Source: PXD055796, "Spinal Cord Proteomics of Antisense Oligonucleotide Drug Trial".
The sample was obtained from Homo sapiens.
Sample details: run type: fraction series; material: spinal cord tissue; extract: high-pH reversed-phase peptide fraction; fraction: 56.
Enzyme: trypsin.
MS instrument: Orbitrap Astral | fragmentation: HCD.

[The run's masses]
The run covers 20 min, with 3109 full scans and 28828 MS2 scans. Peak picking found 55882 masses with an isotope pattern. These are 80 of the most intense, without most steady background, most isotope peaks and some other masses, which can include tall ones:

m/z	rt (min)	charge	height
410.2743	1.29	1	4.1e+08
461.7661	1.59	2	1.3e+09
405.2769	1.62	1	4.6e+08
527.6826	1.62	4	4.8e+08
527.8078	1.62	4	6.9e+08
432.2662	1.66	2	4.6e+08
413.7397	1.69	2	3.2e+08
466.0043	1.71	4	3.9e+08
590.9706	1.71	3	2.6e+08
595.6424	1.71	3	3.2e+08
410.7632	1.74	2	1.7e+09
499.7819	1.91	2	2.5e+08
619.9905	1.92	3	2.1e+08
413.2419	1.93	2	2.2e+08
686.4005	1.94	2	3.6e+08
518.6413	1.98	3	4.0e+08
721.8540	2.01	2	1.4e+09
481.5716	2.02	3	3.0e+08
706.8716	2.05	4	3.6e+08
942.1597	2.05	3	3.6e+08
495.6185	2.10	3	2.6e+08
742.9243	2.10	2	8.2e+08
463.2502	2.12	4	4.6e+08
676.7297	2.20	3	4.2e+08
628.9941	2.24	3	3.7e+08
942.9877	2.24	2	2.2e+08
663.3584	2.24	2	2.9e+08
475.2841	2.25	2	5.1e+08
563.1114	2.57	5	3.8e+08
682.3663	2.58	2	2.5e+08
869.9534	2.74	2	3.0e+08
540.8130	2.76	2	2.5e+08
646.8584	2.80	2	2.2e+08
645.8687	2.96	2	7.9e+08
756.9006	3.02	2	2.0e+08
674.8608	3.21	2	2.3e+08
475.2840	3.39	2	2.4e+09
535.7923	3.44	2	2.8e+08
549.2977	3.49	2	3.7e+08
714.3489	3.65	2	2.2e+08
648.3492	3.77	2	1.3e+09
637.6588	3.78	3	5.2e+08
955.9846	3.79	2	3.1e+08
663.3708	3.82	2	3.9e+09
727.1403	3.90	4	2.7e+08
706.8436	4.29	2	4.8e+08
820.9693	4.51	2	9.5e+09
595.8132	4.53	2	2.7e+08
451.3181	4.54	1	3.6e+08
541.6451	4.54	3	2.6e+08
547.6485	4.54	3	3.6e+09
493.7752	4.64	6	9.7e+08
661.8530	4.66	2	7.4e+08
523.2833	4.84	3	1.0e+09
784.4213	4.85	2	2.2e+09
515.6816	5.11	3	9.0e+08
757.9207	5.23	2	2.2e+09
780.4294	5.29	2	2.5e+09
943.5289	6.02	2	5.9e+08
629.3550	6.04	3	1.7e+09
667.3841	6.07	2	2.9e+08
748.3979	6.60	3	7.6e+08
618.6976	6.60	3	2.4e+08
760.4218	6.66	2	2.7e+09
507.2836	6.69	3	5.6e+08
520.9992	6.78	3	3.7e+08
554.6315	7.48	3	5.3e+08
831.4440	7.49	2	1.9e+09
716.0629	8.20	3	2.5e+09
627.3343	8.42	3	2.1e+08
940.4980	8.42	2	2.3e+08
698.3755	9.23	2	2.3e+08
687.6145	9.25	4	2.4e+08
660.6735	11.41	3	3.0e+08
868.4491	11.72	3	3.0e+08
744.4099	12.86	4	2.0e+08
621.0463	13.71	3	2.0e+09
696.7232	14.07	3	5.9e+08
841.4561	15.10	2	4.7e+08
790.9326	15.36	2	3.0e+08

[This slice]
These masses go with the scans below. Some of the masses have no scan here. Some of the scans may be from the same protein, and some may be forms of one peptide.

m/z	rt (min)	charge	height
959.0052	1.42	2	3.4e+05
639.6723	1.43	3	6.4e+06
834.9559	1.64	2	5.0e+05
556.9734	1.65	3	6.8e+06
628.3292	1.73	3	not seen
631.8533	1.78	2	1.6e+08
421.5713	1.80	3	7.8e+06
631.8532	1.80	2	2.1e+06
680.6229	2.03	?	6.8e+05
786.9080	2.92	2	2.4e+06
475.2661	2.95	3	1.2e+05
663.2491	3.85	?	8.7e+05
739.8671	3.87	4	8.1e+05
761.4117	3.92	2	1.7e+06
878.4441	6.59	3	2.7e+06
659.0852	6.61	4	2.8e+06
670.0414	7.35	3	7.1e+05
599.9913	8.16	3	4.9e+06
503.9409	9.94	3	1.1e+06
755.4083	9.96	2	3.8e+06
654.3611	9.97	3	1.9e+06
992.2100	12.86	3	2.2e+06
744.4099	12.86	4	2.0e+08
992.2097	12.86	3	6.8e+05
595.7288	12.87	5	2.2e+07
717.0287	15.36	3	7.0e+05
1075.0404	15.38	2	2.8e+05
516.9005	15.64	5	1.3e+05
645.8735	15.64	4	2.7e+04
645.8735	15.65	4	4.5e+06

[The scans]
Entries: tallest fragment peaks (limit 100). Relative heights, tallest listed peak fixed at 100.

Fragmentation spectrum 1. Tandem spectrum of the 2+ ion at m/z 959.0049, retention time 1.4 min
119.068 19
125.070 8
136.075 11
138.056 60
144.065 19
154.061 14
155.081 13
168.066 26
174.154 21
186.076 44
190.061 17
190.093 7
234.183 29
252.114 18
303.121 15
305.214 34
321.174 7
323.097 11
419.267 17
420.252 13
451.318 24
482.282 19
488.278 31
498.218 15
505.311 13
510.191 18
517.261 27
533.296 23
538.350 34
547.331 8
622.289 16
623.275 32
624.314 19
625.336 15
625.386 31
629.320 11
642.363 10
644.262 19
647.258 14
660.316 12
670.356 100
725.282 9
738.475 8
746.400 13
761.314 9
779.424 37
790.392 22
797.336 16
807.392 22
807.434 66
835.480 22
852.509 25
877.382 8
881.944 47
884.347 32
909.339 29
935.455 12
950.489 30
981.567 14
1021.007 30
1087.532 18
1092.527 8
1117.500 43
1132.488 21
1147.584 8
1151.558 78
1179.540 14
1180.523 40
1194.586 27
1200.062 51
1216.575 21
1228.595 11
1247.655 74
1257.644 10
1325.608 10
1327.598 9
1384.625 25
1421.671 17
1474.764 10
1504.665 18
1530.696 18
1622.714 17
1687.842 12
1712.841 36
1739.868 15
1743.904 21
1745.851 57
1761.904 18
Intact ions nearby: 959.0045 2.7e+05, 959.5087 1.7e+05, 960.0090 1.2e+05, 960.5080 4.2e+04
Shortlist:
1. (tmtpro)-NNHHEENISSK(tmtpro) (confidence 99%)
Protein: Spectrin alpha chain, non-erythrocytic 1 (SPTAN1, Q13813)
Assignments: 305.214 = tag ion, 451.318 = y1, 482.282 = y6-H2O 2+, 505.311 = a2, 510.191 = HEEN internal, 533.296 = b2, 538.350 = y2, 625.386 = y3, 642.363 = a3, 670.356 = b3, 738.475 = y4, 790.392 = b4-NH3, 835.480 = y5-NH3, 852.509 = y5, 950.489 = parent-NH3 2+, 981.567 = y6, 1179.540 = b7, 1247.655 = y8

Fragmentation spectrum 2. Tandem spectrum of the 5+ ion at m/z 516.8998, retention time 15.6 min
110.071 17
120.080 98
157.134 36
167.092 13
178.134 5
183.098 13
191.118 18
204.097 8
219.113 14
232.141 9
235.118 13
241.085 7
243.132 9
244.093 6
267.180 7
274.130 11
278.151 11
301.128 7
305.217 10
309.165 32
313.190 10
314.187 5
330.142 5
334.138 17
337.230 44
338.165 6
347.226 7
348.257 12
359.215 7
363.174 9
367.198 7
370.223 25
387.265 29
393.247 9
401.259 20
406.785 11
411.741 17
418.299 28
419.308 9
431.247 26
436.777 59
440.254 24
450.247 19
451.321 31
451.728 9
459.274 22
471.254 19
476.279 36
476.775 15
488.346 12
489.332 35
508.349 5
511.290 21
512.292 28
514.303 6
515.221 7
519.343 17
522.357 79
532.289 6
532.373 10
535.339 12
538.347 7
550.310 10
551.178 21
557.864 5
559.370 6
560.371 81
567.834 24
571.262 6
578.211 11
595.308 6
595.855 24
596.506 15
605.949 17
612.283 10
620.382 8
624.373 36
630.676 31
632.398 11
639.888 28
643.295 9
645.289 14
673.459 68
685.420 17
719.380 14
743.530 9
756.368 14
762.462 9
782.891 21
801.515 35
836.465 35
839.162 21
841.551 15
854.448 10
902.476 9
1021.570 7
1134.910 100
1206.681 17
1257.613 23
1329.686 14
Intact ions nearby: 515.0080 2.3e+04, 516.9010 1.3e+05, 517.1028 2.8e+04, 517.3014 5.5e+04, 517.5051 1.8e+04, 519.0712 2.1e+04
Shortlist:
1. (tmtpro)-IAALQAFADQLIAAGHYAK(tmtpro) (confidence 99%)
Protein: Spectrin alpha chain, non-erythrocytic 1 (SPTAN1, Q13813)
Assignments: 110.071 = imm. H, 120.080 = imm. F, 305.217 = tag ion, 334.138 = FAD internal, 411.741 = y4 2+, 418.299 = b1, 440.254 = y5 2+, 451.321 = y1, 459.274 = y10 3+, 489.332 = b2, 511.290 = y7 2+, 522.357 = y2, 532.373 = a3, 560.371 = b3, 567.834 = y8 2+, 624.373 = y9 2+, 673.459 = b4, 685.420 = y3, 801.515 = b5, 1021.570 = y7

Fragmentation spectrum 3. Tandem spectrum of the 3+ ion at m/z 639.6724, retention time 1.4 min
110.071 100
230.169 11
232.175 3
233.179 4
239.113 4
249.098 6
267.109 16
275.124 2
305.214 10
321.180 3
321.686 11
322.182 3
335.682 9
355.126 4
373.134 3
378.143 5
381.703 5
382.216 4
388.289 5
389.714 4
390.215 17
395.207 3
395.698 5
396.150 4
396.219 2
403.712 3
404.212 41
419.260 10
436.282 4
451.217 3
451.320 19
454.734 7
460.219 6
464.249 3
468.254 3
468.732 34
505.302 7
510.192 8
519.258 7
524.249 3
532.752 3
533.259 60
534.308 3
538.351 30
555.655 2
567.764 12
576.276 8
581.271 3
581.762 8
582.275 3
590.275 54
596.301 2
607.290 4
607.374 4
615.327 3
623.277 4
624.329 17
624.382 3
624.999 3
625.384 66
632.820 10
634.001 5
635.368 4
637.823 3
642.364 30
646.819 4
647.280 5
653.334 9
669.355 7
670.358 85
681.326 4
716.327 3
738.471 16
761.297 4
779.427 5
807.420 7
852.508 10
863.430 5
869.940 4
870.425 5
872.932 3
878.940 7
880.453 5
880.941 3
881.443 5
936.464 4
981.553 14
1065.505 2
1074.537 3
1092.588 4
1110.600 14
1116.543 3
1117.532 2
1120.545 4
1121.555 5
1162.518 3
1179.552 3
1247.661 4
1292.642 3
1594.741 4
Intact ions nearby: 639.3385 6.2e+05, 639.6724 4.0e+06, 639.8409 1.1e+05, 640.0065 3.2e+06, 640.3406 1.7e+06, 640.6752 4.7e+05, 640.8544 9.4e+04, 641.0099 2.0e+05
The same neutral mass as scan 1, at another charge and at about the same time. Shared peaks include scan 1's b7, y1, y2, y3, y4, y5, y6 and y8.
Shortlist:
1. (tmtpro)-NNHHEENISSK(tmtpro) (confidence 99%)
Protein: Spectrin alpha chain, non-erythrocytic 1 (SPTAN1, Q13813)
Assignments: 110.071 = imm. H, 239.113 = HE-CO internal, 249.098 = HE-H2O internal, 267.109 = HE internal, 275.124 = HH internal, 305.214 = tag ion, 335.682 = b3 2+, 355.126 = EEN-H2O internal, 373.134 = EEN internal, 378.143 = HEE-H2O internal, 395.207 = b4-H2O 2+, 395.698 = b4-NH3 2+, 396.150 = HEE internal, 404.212 = b4 2+, 419.260 = b1, 451.320 = y1, 460.219 = b5-NH3 2+, 468.732 = b5 2+, 505.302 = a2, 510.192 = HEEN internal, 524.249 = b6-H2O 2+, 533.259 = b6 2+, 538.351 = y2, 581.271 = b7-H2O 2+, 581.762 = b7-NH3 2+, 590.275 = b7 2+, 607.374 = y3-H2O, 615.327 = y8-H2O 2+, 624.329 = y8 2+, 625.384 = y3, 634.001 = parent-NH3 3+, 637.823 = b8-H2O 2+, 642.364 = a3, 646.819 = b8 2+, 653.334 = b3-NH3, 670.358 = b3, 681.326 = b9-H2O 2+, 738.471 = y4, 779.427 = a4, 807.420 = b4, 852.508 = y5, 936.464 = b5, 981.553 = y6, 1065.505 = b6, 1092.588 = y7-H2O, 1110.600 = y7, 1162.518 = b7-NH3, 1179.552 = b7, 1247.661 = y8, 1292.642 = b8

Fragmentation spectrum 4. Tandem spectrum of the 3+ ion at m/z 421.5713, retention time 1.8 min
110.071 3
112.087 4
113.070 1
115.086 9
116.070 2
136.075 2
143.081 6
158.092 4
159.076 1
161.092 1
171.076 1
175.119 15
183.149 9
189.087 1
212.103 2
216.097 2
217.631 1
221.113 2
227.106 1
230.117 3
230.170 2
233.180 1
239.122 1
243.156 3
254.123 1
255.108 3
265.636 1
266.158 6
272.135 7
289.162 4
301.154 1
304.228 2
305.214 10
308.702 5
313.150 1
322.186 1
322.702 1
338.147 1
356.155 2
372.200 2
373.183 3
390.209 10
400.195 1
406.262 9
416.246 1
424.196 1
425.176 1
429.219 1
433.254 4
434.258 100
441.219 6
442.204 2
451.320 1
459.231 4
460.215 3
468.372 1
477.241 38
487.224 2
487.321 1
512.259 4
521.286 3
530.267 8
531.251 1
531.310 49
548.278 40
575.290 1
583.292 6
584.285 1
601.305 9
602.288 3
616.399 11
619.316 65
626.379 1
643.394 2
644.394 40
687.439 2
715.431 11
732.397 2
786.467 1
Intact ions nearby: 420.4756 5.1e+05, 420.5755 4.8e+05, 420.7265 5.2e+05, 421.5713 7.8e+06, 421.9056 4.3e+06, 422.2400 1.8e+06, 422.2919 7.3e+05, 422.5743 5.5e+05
Shortlist:
1. (tmtpro)-EPIAASTNR (confidence 99%)
Protein: Spectrin alpha chain, non-erythrocytic 1 (SPTAN1, Q13813)
Assignments: 112.087 = imm. R-NH3, 115.086 = AA-CO internal, 143.081 = AA internal, 158.092 = y1-NH3, 159.076 = AS internal, 161.092 = ST-CO internal, 171.076 = ST-H2O internal, 175.119 = y1, 189.087 = ST internal, 216.097 = TN internal, 230.117 = y4-H2O 2+, 239.122 = y4 2+, 265.636 = y5-H2O 2+, 272.135 = y2-NH3, 289.162 = y2, 301.154 = y6-H2O 2+, 305.214 = tag ion, 372.200 = y3-H2O, 373.183 = y3-NH3, 390.209 = y3, 406.262 = a1, 434.258 = b1, 459.231 = y4-H2O, 460.215 = y4-NH3, 477.241 = y4, 530.267 = y5-H2O, 531.251 = y5-NH3, 531.310 = b2, 548.278 = y5, 601.305 = y6-H2O, 602.288 = y6-NH3, 616.399 = a3, 619.316 = y6, 626.379 = b3-H2O, 644.394 = b3, 687.439 = a4, 715.431 = b4, 732.397 = y7, 786.467 = b5

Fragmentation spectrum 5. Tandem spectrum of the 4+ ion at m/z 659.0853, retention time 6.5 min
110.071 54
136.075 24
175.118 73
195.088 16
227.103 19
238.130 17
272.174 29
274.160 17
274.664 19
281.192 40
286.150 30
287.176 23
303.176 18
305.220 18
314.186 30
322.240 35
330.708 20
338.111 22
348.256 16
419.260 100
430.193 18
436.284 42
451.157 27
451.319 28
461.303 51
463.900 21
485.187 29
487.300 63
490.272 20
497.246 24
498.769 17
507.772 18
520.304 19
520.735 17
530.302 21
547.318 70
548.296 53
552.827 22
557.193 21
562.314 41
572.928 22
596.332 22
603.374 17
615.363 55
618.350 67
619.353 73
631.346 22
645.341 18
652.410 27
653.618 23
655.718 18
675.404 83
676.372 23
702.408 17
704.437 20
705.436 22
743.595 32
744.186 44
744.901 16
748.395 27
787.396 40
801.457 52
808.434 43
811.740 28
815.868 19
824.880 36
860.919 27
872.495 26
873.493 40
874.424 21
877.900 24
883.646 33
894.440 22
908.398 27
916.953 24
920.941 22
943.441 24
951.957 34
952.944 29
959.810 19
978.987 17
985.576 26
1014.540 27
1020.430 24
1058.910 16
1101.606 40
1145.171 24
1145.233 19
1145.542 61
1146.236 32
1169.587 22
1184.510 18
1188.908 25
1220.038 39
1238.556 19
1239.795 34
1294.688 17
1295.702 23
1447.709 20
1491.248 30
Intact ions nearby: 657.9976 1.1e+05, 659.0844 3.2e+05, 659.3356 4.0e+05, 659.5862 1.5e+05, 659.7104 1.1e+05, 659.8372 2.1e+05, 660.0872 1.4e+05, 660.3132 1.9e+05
Shortlist:
1. (tmtpro)-NQALN(deam)TDNYGHDLASVQALQR (confidence 90%)
2. (tmtpro)-NQALNTDN(deam)YGHDLASVQALQR (confidence 10%)
Protein: Spectrin alpha chain, non-erythrocytic 1 (SPTAN1, Q13813)
Assignments, assuming the first: 110.071 = imm. H, 136.075 = imm. Y, 175.118 = y1, 286.150 = y2-NH3, 303.176 = y2, 419.260 = b1, 487.300 = y4, 547.318 = b2, 615.363 = y5, 618.350 = b3, 801.457 = y7, 815.868 = b12-H2O 2+, 824.880 = b12 2+, 872.495 = y8, 894.440 = y16 2+, 916.953 = b14 2+, 943.441 = y17-NH3 2+, 951.957 = y17 2+, 985.576 = y9, 1294.688 = y12, 1295.702 = y12 isotope

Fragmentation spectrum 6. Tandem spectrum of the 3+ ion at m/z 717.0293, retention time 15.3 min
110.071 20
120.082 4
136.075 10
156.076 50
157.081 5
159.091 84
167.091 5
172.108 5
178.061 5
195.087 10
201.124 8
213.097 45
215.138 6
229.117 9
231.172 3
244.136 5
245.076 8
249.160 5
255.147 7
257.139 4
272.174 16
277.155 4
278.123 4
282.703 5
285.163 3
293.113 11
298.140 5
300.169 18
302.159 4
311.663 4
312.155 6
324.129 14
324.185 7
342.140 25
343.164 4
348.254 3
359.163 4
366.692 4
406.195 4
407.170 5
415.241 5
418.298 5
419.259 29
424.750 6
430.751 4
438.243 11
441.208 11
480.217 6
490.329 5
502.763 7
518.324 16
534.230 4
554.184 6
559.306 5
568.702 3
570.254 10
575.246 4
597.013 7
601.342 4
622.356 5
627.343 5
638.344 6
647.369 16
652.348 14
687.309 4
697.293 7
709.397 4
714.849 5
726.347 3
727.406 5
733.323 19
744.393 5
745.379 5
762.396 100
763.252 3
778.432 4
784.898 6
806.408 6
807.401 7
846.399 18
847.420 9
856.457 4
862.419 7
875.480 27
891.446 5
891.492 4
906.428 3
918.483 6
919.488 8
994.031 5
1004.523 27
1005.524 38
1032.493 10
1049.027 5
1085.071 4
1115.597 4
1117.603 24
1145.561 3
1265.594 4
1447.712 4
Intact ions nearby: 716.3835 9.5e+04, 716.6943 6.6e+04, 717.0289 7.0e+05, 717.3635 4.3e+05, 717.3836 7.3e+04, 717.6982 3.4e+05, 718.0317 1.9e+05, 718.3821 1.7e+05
Shortlist:
1. (tmtpro)-NVEDIELWLYEVEGH (confidence 99%)
Protein: Spectrin alpha chain, non-erythrocytic 1 (SPTAN1, Q13813)
Assignments: 110.071 = imm. H, 136.075 = imm. Y, 156.076 = y1, 157.081 = y1 isotope, 159.091 = imm. W, 195.087 = y2-H2O, 201.124 = VE-CO internal, 213.097 = y2, 229.117 = VE internal, 245.076 = ED internal, 249.160 = LY-CO internal, 272.174 = LW-CO internal, 277.155 = LY internal, 293.113 = YE internal, 300.169 = LW internal, 324.129 = y3-H2O, 342.140 = y3, 406.195 = LYE internal, 419.259 = b1, 441.208 = y4, 490.329 = a2, 518.324 = b2, 570.254 = y5, 647.369 = b3, 733.323 = y6, 744.393 = b4-H2O, 745.379 = b4-NH3, 762.396 = b4, 846.399 = y7, 875.480 = b5, 1004.523 = b6, 1032.493 = y8, 1117.603 = b7, 1145.561 = y9

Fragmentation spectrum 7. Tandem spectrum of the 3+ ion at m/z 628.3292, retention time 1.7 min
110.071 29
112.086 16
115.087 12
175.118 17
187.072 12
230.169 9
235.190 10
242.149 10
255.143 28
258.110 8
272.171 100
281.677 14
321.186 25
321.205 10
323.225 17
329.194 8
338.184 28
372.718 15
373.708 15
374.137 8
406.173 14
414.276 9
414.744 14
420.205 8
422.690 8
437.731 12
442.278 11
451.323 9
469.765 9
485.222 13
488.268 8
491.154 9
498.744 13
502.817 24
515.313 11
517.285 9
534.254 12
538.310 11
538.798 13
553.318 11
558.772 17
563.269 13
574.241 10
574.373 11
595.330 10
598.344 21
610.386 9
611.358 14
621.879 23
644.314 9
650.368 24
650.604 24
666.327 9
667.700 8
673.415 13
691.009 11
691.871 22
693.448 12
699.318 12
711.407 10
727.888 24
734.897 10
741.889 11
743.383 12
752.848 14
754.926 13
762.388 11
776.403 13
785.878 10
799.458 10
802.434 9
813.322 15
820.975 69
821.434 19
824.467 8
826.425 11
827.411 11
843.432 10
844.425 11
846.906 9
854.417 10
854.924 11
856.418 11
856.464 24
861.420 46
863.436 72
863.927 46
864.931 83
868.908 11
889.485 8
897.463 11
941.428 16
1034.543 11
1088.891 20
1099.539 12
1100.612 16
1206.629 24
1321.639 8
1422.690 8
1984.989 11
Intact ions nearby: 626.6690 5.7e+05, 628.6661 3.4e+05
Shortlist:
1. (tmtpro)-HQALQAEIAGHEPR, carrying a sodium ion in place of a proton (+21.982 Da) at an undetermined site (confidence 25%)
Protein: Spectrin alpha chain, non-erythrocytic 1 (SPTAN1, Q13813), if the peptide is right
Assignments: 110.071 = imm. H, 112.086 = imm. R-NH3, 175.118 = y1, 255.143 = y2-NH3, 272.171 = y2, 321.186 = b3 2+, 414.276 = a1, 442.278 = b1, 666.327 = y6, 741.889 = b11 2+, 762.388 = y7-NH3, 854.924 = b13 2+

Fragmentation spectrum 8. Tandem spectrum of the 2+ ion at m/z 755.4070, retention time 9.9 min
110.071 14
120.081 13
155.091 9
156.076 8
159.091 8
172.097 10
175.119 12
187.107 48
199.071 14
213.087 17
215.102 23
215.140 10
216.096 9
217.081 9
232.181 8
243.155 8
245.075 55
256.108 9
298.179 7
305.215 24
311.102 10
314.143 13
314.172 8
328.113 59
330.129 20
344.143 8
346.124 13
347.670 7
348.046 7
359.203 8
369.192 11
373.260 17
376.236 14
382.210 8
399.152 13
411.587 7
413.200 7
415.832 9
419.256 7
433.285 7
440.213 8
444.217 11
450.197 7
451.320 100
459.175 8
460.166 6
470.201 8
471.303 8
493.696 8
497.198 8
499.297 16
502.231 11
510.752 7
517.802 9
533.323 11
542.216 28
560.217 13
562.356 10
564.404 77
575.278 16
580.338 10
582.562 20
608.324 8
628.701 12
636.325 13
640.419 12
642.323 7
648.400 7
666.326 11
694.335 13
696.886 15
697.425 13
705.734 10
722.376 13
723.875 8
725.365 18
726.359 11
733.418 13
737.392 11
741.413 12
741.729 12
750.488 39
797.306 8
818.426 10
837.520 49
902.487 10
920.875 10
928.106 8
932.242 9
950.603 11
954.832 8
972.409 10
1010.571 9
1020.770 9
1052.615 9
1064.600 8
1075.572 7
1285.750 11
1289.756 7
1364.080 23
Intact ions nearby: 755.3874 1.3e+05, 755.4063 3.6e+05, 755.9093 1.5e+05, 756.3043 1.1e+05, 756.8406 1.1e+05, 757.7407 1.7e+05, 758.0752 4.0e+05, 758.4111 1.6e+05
Shortlist:
1. DVDETISWIK(tmtpro) (confidence 99%)
Protein: Spectrin alpha chain, non-erythrocytic 1 (SPTAN1, Q13813)
Assignments: 159.091 = imm. W, 187.107 = a2, 215.102 = b2, 305.215 = tag ion, 328.113 = DET-H2O internal, 330.129 = b3, 344.143 = VDE internal, 346.124 = DET internal, 451.320 = y1, 459.175 = b4, 542.216 = b5-H2O, 560.217 = b5, 564.404 = y2, 750.488 = y3, 837.520 = y4, 950.603 = y5

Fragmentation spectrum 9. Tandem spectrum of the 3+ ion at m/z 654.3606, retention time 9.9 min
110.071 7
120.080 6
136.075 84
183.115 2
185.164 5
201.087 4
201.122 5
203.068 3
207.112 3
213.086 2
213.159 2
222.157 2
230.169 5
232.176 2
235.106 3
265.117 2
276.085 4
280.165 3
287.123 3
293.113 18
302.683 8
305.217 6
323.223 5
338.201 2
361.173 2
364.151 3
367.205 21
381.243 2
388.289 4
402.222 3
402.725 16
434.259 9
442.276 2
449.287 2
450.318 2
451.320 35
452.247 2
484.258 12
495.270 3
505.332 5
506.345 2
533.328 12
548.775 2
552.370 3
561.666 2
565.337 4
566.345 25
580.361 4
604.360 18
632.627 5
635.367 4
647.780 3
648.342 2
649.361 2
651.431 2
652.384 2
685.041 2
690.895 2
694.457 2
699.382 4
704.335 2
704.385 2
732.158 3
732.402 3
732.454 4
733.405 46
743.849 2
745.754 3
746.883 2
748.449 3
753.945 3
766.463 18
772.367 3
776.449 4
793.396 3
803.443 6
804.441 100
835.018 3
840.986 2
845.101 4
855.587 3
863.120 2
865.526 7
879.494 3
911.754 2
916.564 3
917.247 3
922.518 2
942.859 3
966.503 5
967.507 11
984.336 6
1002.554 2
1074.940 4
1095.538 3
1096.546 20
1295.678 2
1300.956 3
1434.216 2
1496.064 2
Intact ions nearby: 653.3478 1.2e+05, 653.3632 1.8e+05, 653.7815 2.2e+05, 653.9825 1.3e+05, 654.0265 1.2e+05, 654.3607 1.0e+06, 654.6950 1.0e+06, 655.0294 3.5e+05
Shortlist:
1. (tmtpro)-EVAEAYEVLSDK(tmtpro) (confidence 99%)
Protein: DnaJ homolog subfamily B member 2 (DNAJB2, P25686)
Assignments: 136.075 = imm. Y, 183.115 = LS-H2O internal, 185.164 = VL-CO internal, 201.087 = AE internal, 201.122 = LS internal, 203.068 = SD internal, 207.112 = AY-CO internal, 213.159 = VL internal, 235.106 = AY internal, 265.117 = YE-CO internal, 293.113 = YE internal, 305.217 = tag ion, 364.151 = EAY internal, 434.259 = b1, 451.320 = y1, 505.332 = a2, 533.328 = b2, 566.345 = y2, 604.360 = b3, 635.367 = y3-H2O, 733.405 = b4, 748.449 = y4-H2O, 766.463 = y4, 776.449 = a5, 804.441 = b5, 865.526 = y5, 967.507 = b6, 1096.546 = b7

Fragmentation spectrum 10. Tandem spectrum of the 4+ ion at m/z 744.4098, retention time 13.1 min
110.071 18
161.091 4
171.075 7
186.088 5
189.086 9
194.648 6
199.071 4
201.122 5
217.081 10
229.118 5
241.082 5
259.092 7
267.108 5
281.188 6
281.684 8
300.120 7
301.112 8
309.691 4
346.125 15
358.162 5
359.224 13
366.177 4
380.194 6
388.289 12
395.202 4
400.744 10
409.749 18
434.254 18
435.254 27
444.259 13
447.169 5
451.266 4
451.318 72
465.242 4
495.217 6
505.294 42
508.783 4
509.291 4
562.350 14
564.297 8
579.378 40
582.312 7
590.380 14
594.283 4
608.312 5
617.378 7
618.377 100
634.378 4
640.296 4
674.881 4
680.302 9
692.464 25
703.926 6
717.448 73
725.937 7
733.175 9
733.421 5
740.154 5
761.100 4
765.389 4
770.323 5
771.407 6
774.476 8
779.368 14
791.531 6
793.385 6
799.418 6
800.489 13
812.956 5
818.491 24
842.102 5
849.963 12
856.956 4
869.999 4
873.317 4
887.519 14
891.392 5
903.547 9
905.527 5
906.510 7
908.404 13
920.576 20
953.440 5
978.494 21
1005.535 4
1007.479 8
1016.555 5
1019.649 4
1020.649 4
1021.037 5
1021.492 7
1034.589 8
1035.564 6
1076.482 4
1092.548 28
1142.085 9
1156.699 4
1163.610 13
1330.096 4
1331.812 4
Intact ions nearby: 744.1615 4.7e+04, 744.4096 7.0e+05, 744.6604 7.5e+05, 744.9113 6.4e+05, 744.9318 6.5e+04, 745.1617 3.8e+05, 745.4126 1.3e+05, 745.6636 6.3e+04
Shortlist:
1. (tmtpro)-EAIVTSEELGQDLEHVEVLQK(tmtpro) (confidence 99%)
Protein: Spectrin alpha chain, non-erythrocytic 1 (SPTAN1, Q13813)
Assignments: 110.071 = imm. H, 161.091 = TS-CO internal, 171.075 = TS-H2O internal, 186.088 = GQ internal, 189.086 = TS internal, 199.071 = SE-H2O internal, 201.122 = VT internal, 217.081 = SE internal, 229.118 = DL internal, 241.082 = EE-H2O internal, 259.092 = EE internal, 267.108 = EH internal, 281.684 = y2-NH3 2+, 301.112 = GQD internal, 346.125 = SEE internal, 358.162 = DLE internal, 366.177 = EHV internal, 380.194 = LEH internal, 434.254 = b1, 447.169 = TSEE internal, 451.318 = y1, 465.242 = HVEV internal, 495.217 = DLEH internal, 505.294 = b2, 562.350 = y2-NH3, 579.378 = y2, 590.380 = a3, 618.377 = b3, 634.378 = y8-H2O 2+, 692.464 = y3, 717.448 = b4, 740.154 = parent-NH3 4+, 791.531 = y4, 800.489 = b5-H2O, 812.956 = y11-NH3 2+, 818.491 = b5, 849.963 = y12 2+, 887.519 = b6-H2O, 903.547 = y5-NH3, 905.527 = b6, 906.510 = y13 2+, 920.576 = y5, 978.494 = b15 2+, 1016.555 = b7-H2O, 1019.649 = y6, 1020.649 = y6 isotope, 1035.564 = y15 2+, 1092.548 = b17 2+, 1142.085 = b18 2+, 1156.699 = y7, 1163.610 = b8

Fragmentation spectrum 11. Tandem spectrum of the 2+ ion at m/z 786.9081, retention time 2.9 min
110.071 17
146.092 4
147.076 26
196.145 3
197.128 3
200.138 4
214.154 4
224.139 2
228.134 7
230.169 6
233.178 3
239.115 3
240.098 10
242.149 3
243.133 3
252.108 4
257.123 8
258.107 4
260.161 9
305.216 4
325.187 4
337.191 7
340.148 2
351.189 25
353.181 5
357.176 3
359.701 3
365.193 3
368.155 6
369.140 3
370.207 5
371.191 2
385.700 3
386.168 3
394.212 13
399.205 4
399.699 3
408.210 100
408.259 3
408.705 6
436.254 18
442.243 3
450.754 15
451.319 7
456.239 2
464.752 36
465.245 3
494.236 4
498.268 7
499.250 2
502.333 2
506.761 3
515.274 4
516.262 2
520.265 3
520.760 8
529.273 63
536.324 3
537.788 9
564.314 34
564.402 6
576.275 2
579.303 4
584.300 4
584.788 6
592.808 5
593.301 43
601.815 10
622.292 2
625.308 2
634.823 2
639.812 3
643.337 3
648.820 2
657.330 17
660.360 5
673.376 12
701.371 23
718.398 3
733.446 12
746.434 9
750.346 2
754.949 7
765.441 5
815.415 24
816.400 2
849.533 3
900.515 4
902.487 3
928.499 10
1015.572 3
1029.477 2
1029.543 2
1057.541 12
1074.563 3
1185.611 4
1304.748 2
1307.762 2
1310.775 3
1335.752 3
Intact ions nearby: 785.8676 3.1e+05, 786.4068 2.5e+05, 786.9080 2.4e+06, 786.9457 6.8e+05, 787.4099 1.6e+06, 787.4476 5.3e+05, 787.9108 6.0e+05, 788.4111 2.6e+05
Shortlist:
1. (tmtpro)-MQHNLEQQIQ (confidence 99%)
Protein: Spectrin alpha chain, non-erythrocytic 1 (SPTAN1, Q13813) (or a close relative)
Assignments: 110.071 = imm. H, 147.076 = y1, 200.138 = NL-CO internal, 228.134 = NL internal, 240.098 = EQ-H2O internal, 242.149 = y2-H2O, 243.133 = y2-NH3, 252.108 = HN internal, 257.123 = QQ internal, 258.107 = EQ internal, 260.161 = y2, 305.216 = tag ion, 357.176 = NLE internal, 365.193 = HNL internal, 368.155 = EQQ-H2O internal, 370.207 = y3-H2O, 371.191 = y3-NH3, 386.168 = EQQ internal, 408.259 = a1, 436.254 = b1, 456.239 = b5-NH3 2+, 464.752 = b5 2+, 494.236 = HNLE internal, 498.268 = y4-H2O, 499.250 = y4-NH3, 520.265 = b6-H2O 2+, 520.760 = b6-NH3 2+, 529.273 = b6 2+, 536.324 = a2, 564.314 = b2, 584.300 = b7-H2O 2+, 584.788 = b7-NH3 2+, 593.301 = b7 2+, 648.820 = b8-NH3 2+, 657.330 = b8 2+, 673.376 = a3, 701.371 = b3, 815.415 = b4, 928.499 = b5, 1029.543 = a6, 1057.541 = b6, 1185.611 = b7

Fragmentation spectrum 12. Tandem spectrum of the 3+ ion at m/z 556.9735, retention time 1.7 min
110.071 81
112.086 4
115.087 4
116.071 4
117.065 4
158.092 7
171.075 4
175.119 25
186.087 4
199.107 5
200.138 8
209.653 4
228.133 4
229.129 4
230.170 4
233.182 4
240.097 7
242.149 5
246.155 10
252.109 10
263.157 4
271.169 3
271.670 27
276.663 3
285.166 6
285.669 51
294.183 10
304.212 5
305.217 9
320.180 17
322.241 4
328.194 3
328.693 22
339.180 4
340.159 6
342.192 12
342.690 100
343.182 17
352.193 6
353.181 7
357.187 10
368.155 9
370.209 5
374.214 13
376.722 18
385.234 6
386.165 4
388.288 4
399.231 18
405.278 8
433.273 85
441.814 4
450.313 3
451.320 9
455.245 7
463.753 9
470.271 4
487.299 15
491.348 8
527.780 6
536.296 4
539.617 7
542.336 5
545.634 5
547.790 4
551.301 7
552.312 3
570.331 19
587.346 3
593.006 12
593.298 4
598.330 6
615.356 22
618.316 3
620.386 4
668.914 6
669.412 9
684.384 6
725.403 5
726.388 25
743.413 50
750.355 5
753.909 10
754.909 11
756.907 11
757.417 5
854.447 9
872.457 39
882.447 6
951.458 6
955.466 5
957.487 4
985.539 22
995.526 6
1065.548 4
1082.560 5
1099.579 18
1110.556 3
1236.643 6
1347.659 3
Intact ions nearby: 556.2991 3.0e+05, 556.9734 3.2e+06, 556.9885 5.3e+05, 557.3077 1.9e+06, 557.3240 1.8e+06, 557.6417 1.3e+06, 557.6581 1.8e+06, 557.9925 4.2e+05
Shortlist:
1. (tmtpro)-QHNLEQQIQAR (confidence 99%)
Protein: Spectrin alpha chain, non-erythrocytic 1 (SPTAN1, Q13813)
Assignments: 110.071 = imm. H, 112.086 = imm. R-NH3, 158.092 = y1-NH3, 175.119 = y1, 200.138 = NL-CO internal, 228.133 = NL internal, 229.129 = y2-NH3, 242.149 = QI internal, 246.155 = y2, 252.109 = HN internal, 276.663 = b2-H2O 2+, 285.669 = b2 2+, 342.690 = b3 2+, 357.187 = y3-NH3, 368.155 = EQQ-H2O internal, 370.209 = QQI internal, 374.214 = y3, 386.165 = EQQ internal, 399.231 = b4 2+, 405.278 = a1, 433.273 = b1, 455.245 = b5-NH3 2+, 463.753 = b5 2+, 470.271 = y4-NH3, 487.299 = y4, 527.780 = b6 2+, 542.336 = a2, 551.301 = parent-NH3 3+, 570.331 = b2, 598.330 = y5-NH3, 615.356 = y5, 726.388 = y6-NH3, 743.413 = y6, 854.447 = y7-H2O, 872.457 = y7, 985.539 = y8, 1082.560 = y9-NH3, 1099.579 = y9, 1236.643 = y10

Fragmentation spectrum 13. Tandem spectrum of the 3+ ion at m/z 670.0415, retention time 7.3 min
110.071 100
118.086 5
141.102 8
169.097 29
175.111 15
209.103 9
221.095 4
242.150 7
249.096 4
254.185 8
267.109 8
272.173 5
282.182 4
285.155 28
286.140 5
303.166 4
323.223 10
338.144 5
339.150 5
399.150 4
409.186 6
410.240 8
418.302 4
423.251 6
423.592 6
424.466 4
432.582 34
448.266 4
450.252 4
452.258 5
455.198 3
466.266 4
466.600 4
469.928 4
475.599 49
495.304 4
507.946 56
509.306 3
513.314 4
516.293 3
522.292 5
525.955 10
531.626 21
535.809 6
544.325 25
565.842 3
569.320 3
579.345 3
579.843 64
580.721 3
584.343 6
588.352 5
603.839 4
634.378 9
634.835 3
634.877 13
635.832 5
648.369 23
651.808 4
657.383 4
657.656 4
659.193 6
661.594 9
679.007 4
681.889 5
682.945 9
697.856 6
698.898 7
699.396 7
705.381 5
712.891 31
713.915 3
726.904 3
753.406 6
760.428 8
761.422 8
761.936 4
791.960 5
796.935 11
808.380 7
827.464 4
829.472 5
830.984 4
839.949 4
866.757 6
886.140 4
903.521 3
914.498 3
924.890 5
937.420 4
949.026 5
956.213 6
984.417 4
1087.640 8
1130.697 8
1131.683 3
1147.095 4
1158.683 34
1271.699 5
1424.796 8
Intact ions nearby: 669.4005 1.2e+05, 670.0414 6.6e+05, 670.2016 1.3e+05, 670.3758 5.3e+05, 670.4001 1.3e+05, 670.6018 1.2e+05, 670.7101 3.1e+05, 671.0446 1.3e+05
Shortlist:
1. (tmtpro)-RLEAELAAHEPAIQGV (confidence 99%)
Protein: Spectrin alpha chain, non-erythrocytic 1 (SPTAN1, Q13813)
Assignments: 110.071 = imm. H, 118.086 = y1, 175.111 = y2, 282.182 = PAI internal, 285.155 = y3-H2O, 286.140 = y3-NH3, 303.166 = y3, 338.144 = AHE internal, 409.186 = AAHE internal, 410.240 = PAIQ internal, 452.258 = b5 2+, 535.809 = b7-NH3 2+, 544.325 = b7 2+, 579.843 = b8 2+, 584.343 = y6, 648.369 = b9 2+, 712.891 = b10 2+, 761.422 = b11 2+, 796.935 = b12 2+, 903.521 = b5, 1087.640 = b7, 1158.683 = b8, 1424.796 = b10

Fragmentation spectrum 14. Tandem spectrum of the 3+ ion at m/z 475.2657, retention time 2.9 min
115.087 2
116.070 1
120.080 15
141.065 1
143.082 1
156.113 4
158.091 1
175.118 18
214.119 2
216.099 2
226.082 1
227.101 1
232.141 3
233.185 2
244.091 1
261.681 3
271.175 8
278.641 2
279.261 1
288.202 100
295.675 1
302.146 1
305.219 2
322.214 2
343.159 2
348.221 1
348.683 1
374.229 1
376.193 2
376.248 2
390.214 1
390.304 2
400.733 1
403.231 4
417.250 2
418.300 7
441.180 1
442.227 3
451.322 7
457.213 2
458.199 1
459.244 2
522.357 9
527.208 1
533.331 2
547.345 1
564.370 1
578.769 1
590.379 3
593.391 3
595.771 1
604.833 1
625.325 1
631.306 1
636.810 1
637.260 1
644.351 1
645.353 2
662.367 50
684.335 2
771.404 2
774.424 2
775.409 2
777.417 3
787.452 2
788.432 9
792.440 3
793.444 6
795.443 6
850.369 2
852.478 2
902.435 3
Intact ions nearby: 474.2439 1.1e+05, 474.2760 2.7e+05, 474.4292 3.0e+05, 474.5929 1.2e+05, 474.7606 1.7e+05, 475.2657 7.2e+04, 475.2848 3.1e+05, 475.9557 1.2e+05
Shortlist:
1. VNEVNQFAAK(tmtpro) (confidence 80%)
Protein: Spectrin alpha chain, non-erythrocytic 1 (SPTAN1, Q13813), if the peptide is right
Assignments: 120.080 = imm. F, 214.119 = b2, 261.681 = y2 2+, 343.159 = b3, 442.227 = b4, 451.322 = y1, 522.357 = y2, 593.391 = y3, 684.335 = b6, 902.435 = b8

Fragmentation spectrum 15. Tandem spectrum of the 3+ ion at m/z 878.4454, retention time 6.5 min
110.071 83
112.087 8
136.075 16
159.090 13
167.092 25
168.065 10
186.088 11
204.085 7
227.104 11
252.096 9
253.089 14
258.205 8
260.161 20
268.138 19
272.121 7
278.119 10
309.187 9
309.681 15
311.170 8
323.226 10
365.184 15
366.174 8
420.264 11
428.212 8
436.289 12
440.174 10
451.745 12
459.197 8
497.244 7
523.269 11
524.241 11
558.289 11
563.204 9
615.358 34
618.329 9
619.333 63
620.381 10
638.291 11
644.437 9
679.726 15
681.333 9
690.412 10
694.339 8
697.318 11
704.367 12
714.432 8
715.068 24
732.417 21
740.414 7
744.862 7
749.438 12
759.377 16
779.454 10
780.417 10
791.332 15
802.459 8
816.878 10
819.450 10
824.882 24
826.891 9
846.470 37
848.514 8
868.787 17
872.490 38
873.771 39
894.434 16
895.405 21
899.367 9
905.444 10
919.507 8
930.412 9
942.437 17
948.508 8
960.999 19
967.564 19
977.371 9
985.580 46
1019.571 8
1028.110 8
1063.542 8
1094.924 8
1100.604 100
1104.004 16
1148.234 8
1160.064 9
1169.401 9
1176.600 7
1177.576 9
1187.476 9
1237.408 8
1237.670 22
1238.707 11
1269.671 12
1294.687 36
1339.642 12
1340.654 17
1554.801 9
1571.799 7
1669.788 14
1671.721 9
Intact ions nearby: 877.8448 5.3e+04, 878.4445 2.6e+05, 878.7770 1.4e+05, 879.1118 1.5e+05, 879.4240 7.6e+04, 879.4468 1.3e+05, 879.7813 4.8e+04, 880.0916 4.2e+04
The same neutral mass as scan 5, in a different charge state and at about the same time. A modification may sit on another residue here, which would move the fragments between the two sites. The peaks in common include scan 5's b12 2+, y5, y8, y9, y12 and y16 2+.
Shortlist:
1. (tmtpro)-N(deam)QALNTDNYGHDLASVQALQR (confidence 75%)
2. (tmtpro)-NQ(deam)ALNTDNYGHDLASVQALQR (confidence 20%)
Protein: Spectrin alpha chain, non-erythrocytic 1 (SPTAN1, Q13813)
Assignments, assuming the first: 110.071 = imm. H, 112.087 = imm. R-NH3, 136.075 = imm. Y, 615.358 = y5, 619.333 = b3, 714.432 = y6, 732.417 = b4, 824.882 = b12 2+, 846.470 = b5, 872.490 = y8, 894.434 = y16 2+, 942.437 = y17-H2O 2+, 967.564 = y9-H2O, 985.580 = y9, 1100.604 = y10, 1176.600 = b8, 1237.670 = y11, 1294.687 = y12, 1339.642 = b9, 1340.654 = b9 isotope, 1571.799 = y14, 1669.788 = y15-NH3

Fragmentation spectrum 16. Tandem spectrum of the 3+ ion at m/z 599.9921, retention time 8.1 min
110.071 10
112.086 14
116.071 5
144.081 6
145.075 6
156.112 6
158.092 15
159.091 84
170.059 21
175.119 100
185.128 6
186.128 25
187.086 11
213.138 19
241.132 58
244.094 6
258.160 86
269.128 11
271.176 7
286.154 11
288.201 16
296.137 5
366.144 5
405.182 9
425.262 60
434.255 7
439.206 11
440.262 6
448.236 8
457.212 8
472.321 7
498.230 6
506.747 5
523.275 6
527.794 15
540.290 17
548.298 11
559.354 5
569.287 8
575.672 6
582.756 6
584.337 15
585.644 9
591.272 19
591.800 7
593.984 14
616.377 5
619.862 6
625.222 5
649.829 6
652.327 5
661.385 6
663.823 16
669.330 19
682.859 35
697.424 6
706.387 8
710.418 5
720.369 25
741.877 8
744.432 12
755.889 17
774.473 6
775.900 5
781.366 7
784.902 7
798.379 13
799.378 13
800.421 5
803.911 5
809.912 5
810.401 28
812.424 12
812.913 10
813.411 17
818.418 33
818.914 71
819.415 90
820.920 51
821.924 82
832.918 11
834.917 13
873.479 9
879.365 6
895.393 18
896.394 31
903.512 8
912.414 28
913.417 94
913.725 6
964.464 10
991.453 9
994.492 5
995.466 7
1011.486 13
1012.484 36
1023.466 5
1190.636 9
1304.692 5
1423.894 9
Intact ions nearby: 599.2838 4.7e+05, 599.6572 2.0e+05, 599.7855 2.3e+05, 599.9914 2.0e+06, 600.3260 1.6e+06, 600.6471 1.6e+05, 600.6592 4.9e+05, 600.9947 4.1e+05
Shortlist:
1. (tmtpro)-ENLLEEQGSIALR plus a sodium ion in place of a proton (+21.982 Da), site not determined (confidence 90%)
Protein: Spectrin alpha chain, non-erythrocytic 1 (SPTAN1, Q13813)
Assignments: 112.086 = imm. R-NH3, 158.092 = y1-NH3, 175.119 = y1, 271.176 = y2-NH3, 288.201 = y2, 434.255 = b1, 448.236 = y8 2+, 472.321 = y4, 548.298 = b2, 559.354 = y5, 569.287 = y10 2+, 593.984 = parent-H2O 3+, 616.377 = y6, 661.385 = b3, 682.859 = y12 2+, 744.432 = y7, 774.473 = b4, 903.512 = b5

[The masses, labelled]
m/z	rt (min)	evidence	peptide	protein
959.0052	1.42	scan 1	(tmtpro)-NNHHEENISSK(tmtpro)	SPTAN1
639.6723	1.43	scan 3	(tmtpro)-NNHHEENISSK(tmtpro)	SPTAN1
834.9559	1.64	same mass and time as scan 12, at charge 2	(tmtpro)-QHNLEQQIQAR	SPTAN1
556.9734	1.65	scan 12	(tmtpro)-QHNLEQQIQAR	SPTAN1
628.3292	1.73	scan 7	(tmtpro)-HQALQAEIAGHEPR and a sodium ion in place of a proton (+21.982 Da), position not fixed by the fragments (only a guess)	SPTAN1, if the peptide is right
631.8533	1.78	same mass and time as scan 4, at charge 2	(tmtpro)-EPIAASTNR	SPTAN1
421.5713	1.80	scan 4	(tmtpro)-EPIAASTNR	SPTAN1
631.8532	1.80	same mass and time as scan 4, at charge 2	(tmtpro)-EPIAASTNR	SPTAN1
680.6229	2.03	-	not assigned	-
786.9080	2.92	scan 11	(tmtpro)-MQHNLEQQIQ	SPTAN1 (or a close relative)
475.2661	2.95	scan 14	VNEVNQFAAK(tmtpro) (uncertain)	SPTAN1, if the peptide is right
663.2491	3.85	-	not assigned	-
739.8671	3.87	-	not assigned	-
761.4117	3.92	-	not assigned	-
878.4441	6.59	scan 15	(tmtpro)-N(deam)QALNTDNYGHDLASVQALQR (site uncertain)	SPTAN1
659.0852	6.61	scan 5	(tmtpro)-NQALN(deam)TDNYGHDLASVQALQR (site uncertain)	SPTAN1
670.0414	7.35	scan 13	(tmtpro)-RLEAELAAHEPAIQGV	SPTAN1
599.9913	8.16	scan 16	(tmtpro)-ENLLEEQGSIALR with a sodium ion in place of a proton (+21.982 Da) (unlocalised)	SPTAN1
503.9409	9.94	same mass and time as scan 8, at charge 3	DVDETISWIK(tmtpro)	SPTAN1
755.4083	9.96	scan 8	DVDETISWIK(tmtpro)	SPTAN1
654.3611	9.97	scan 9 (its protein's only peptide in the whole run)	(tmtpro)-EVAEAYEVLSDK(tmtpro)	DNAJB2 (rests on one peptide)
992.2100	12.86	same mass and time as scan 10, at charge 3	(tmtpro)-EAIVTSEELGQDLEHVEVLQK(tmtpro)	SPTAN1
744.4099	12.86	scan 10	(tmtpro)-EAIVTSEELGQDLEHVEVLQK(tmtpro)	SPTAN1
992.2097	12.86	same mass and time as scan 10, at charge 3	(tmtpro)-EAIVTSEELGQDLEHVEVLQK(tmtpro)	SPTAN1
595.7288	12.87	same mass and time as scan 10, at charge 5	(tmtpro)-EAIVTSEELGQDLEHVEVLQK(tmtpro)	SPTAN1
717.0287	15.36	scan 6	(tmtpro)-NVEDIELWLYEVEGH	SPTAN1
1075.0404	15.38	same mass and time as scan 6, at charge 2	(tmtpro)-NVEDIELWLYEVEGH	SPTAN1
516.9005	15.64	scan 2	(tmtpro)-IAALQAFADQLIAAGHYAK(tmtpro)	SPTAN1
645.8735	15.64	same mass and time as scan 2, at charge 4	(tmtpro)-IAALQAFADQLIAAGHYAK(tmtpro)	SPTAN1
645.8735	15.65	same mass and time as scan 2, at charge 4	(tmtpro)-IAALQAFADQLIAAGHYAK(tmtpro)	SPTAN1

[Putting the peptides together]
- Scans 1, 2, 3, 4, 5, 6, 8, 10, 11, 12, 13, 15 and 16: 11 peptides of Spectrin alpha chain, non-erythrocytic 1 (SPTAN1, Q13813). These scans cover residues 169-189, 263-272, 686-700, 804-812, 1033-1045, 1253-1273, 1501-1519, 1808-1823, 1940-1950 and 2304-2315 of its 2472 residues. 1 of the peptides could also come from a close relative. Scans 7 and 14 may belong here too.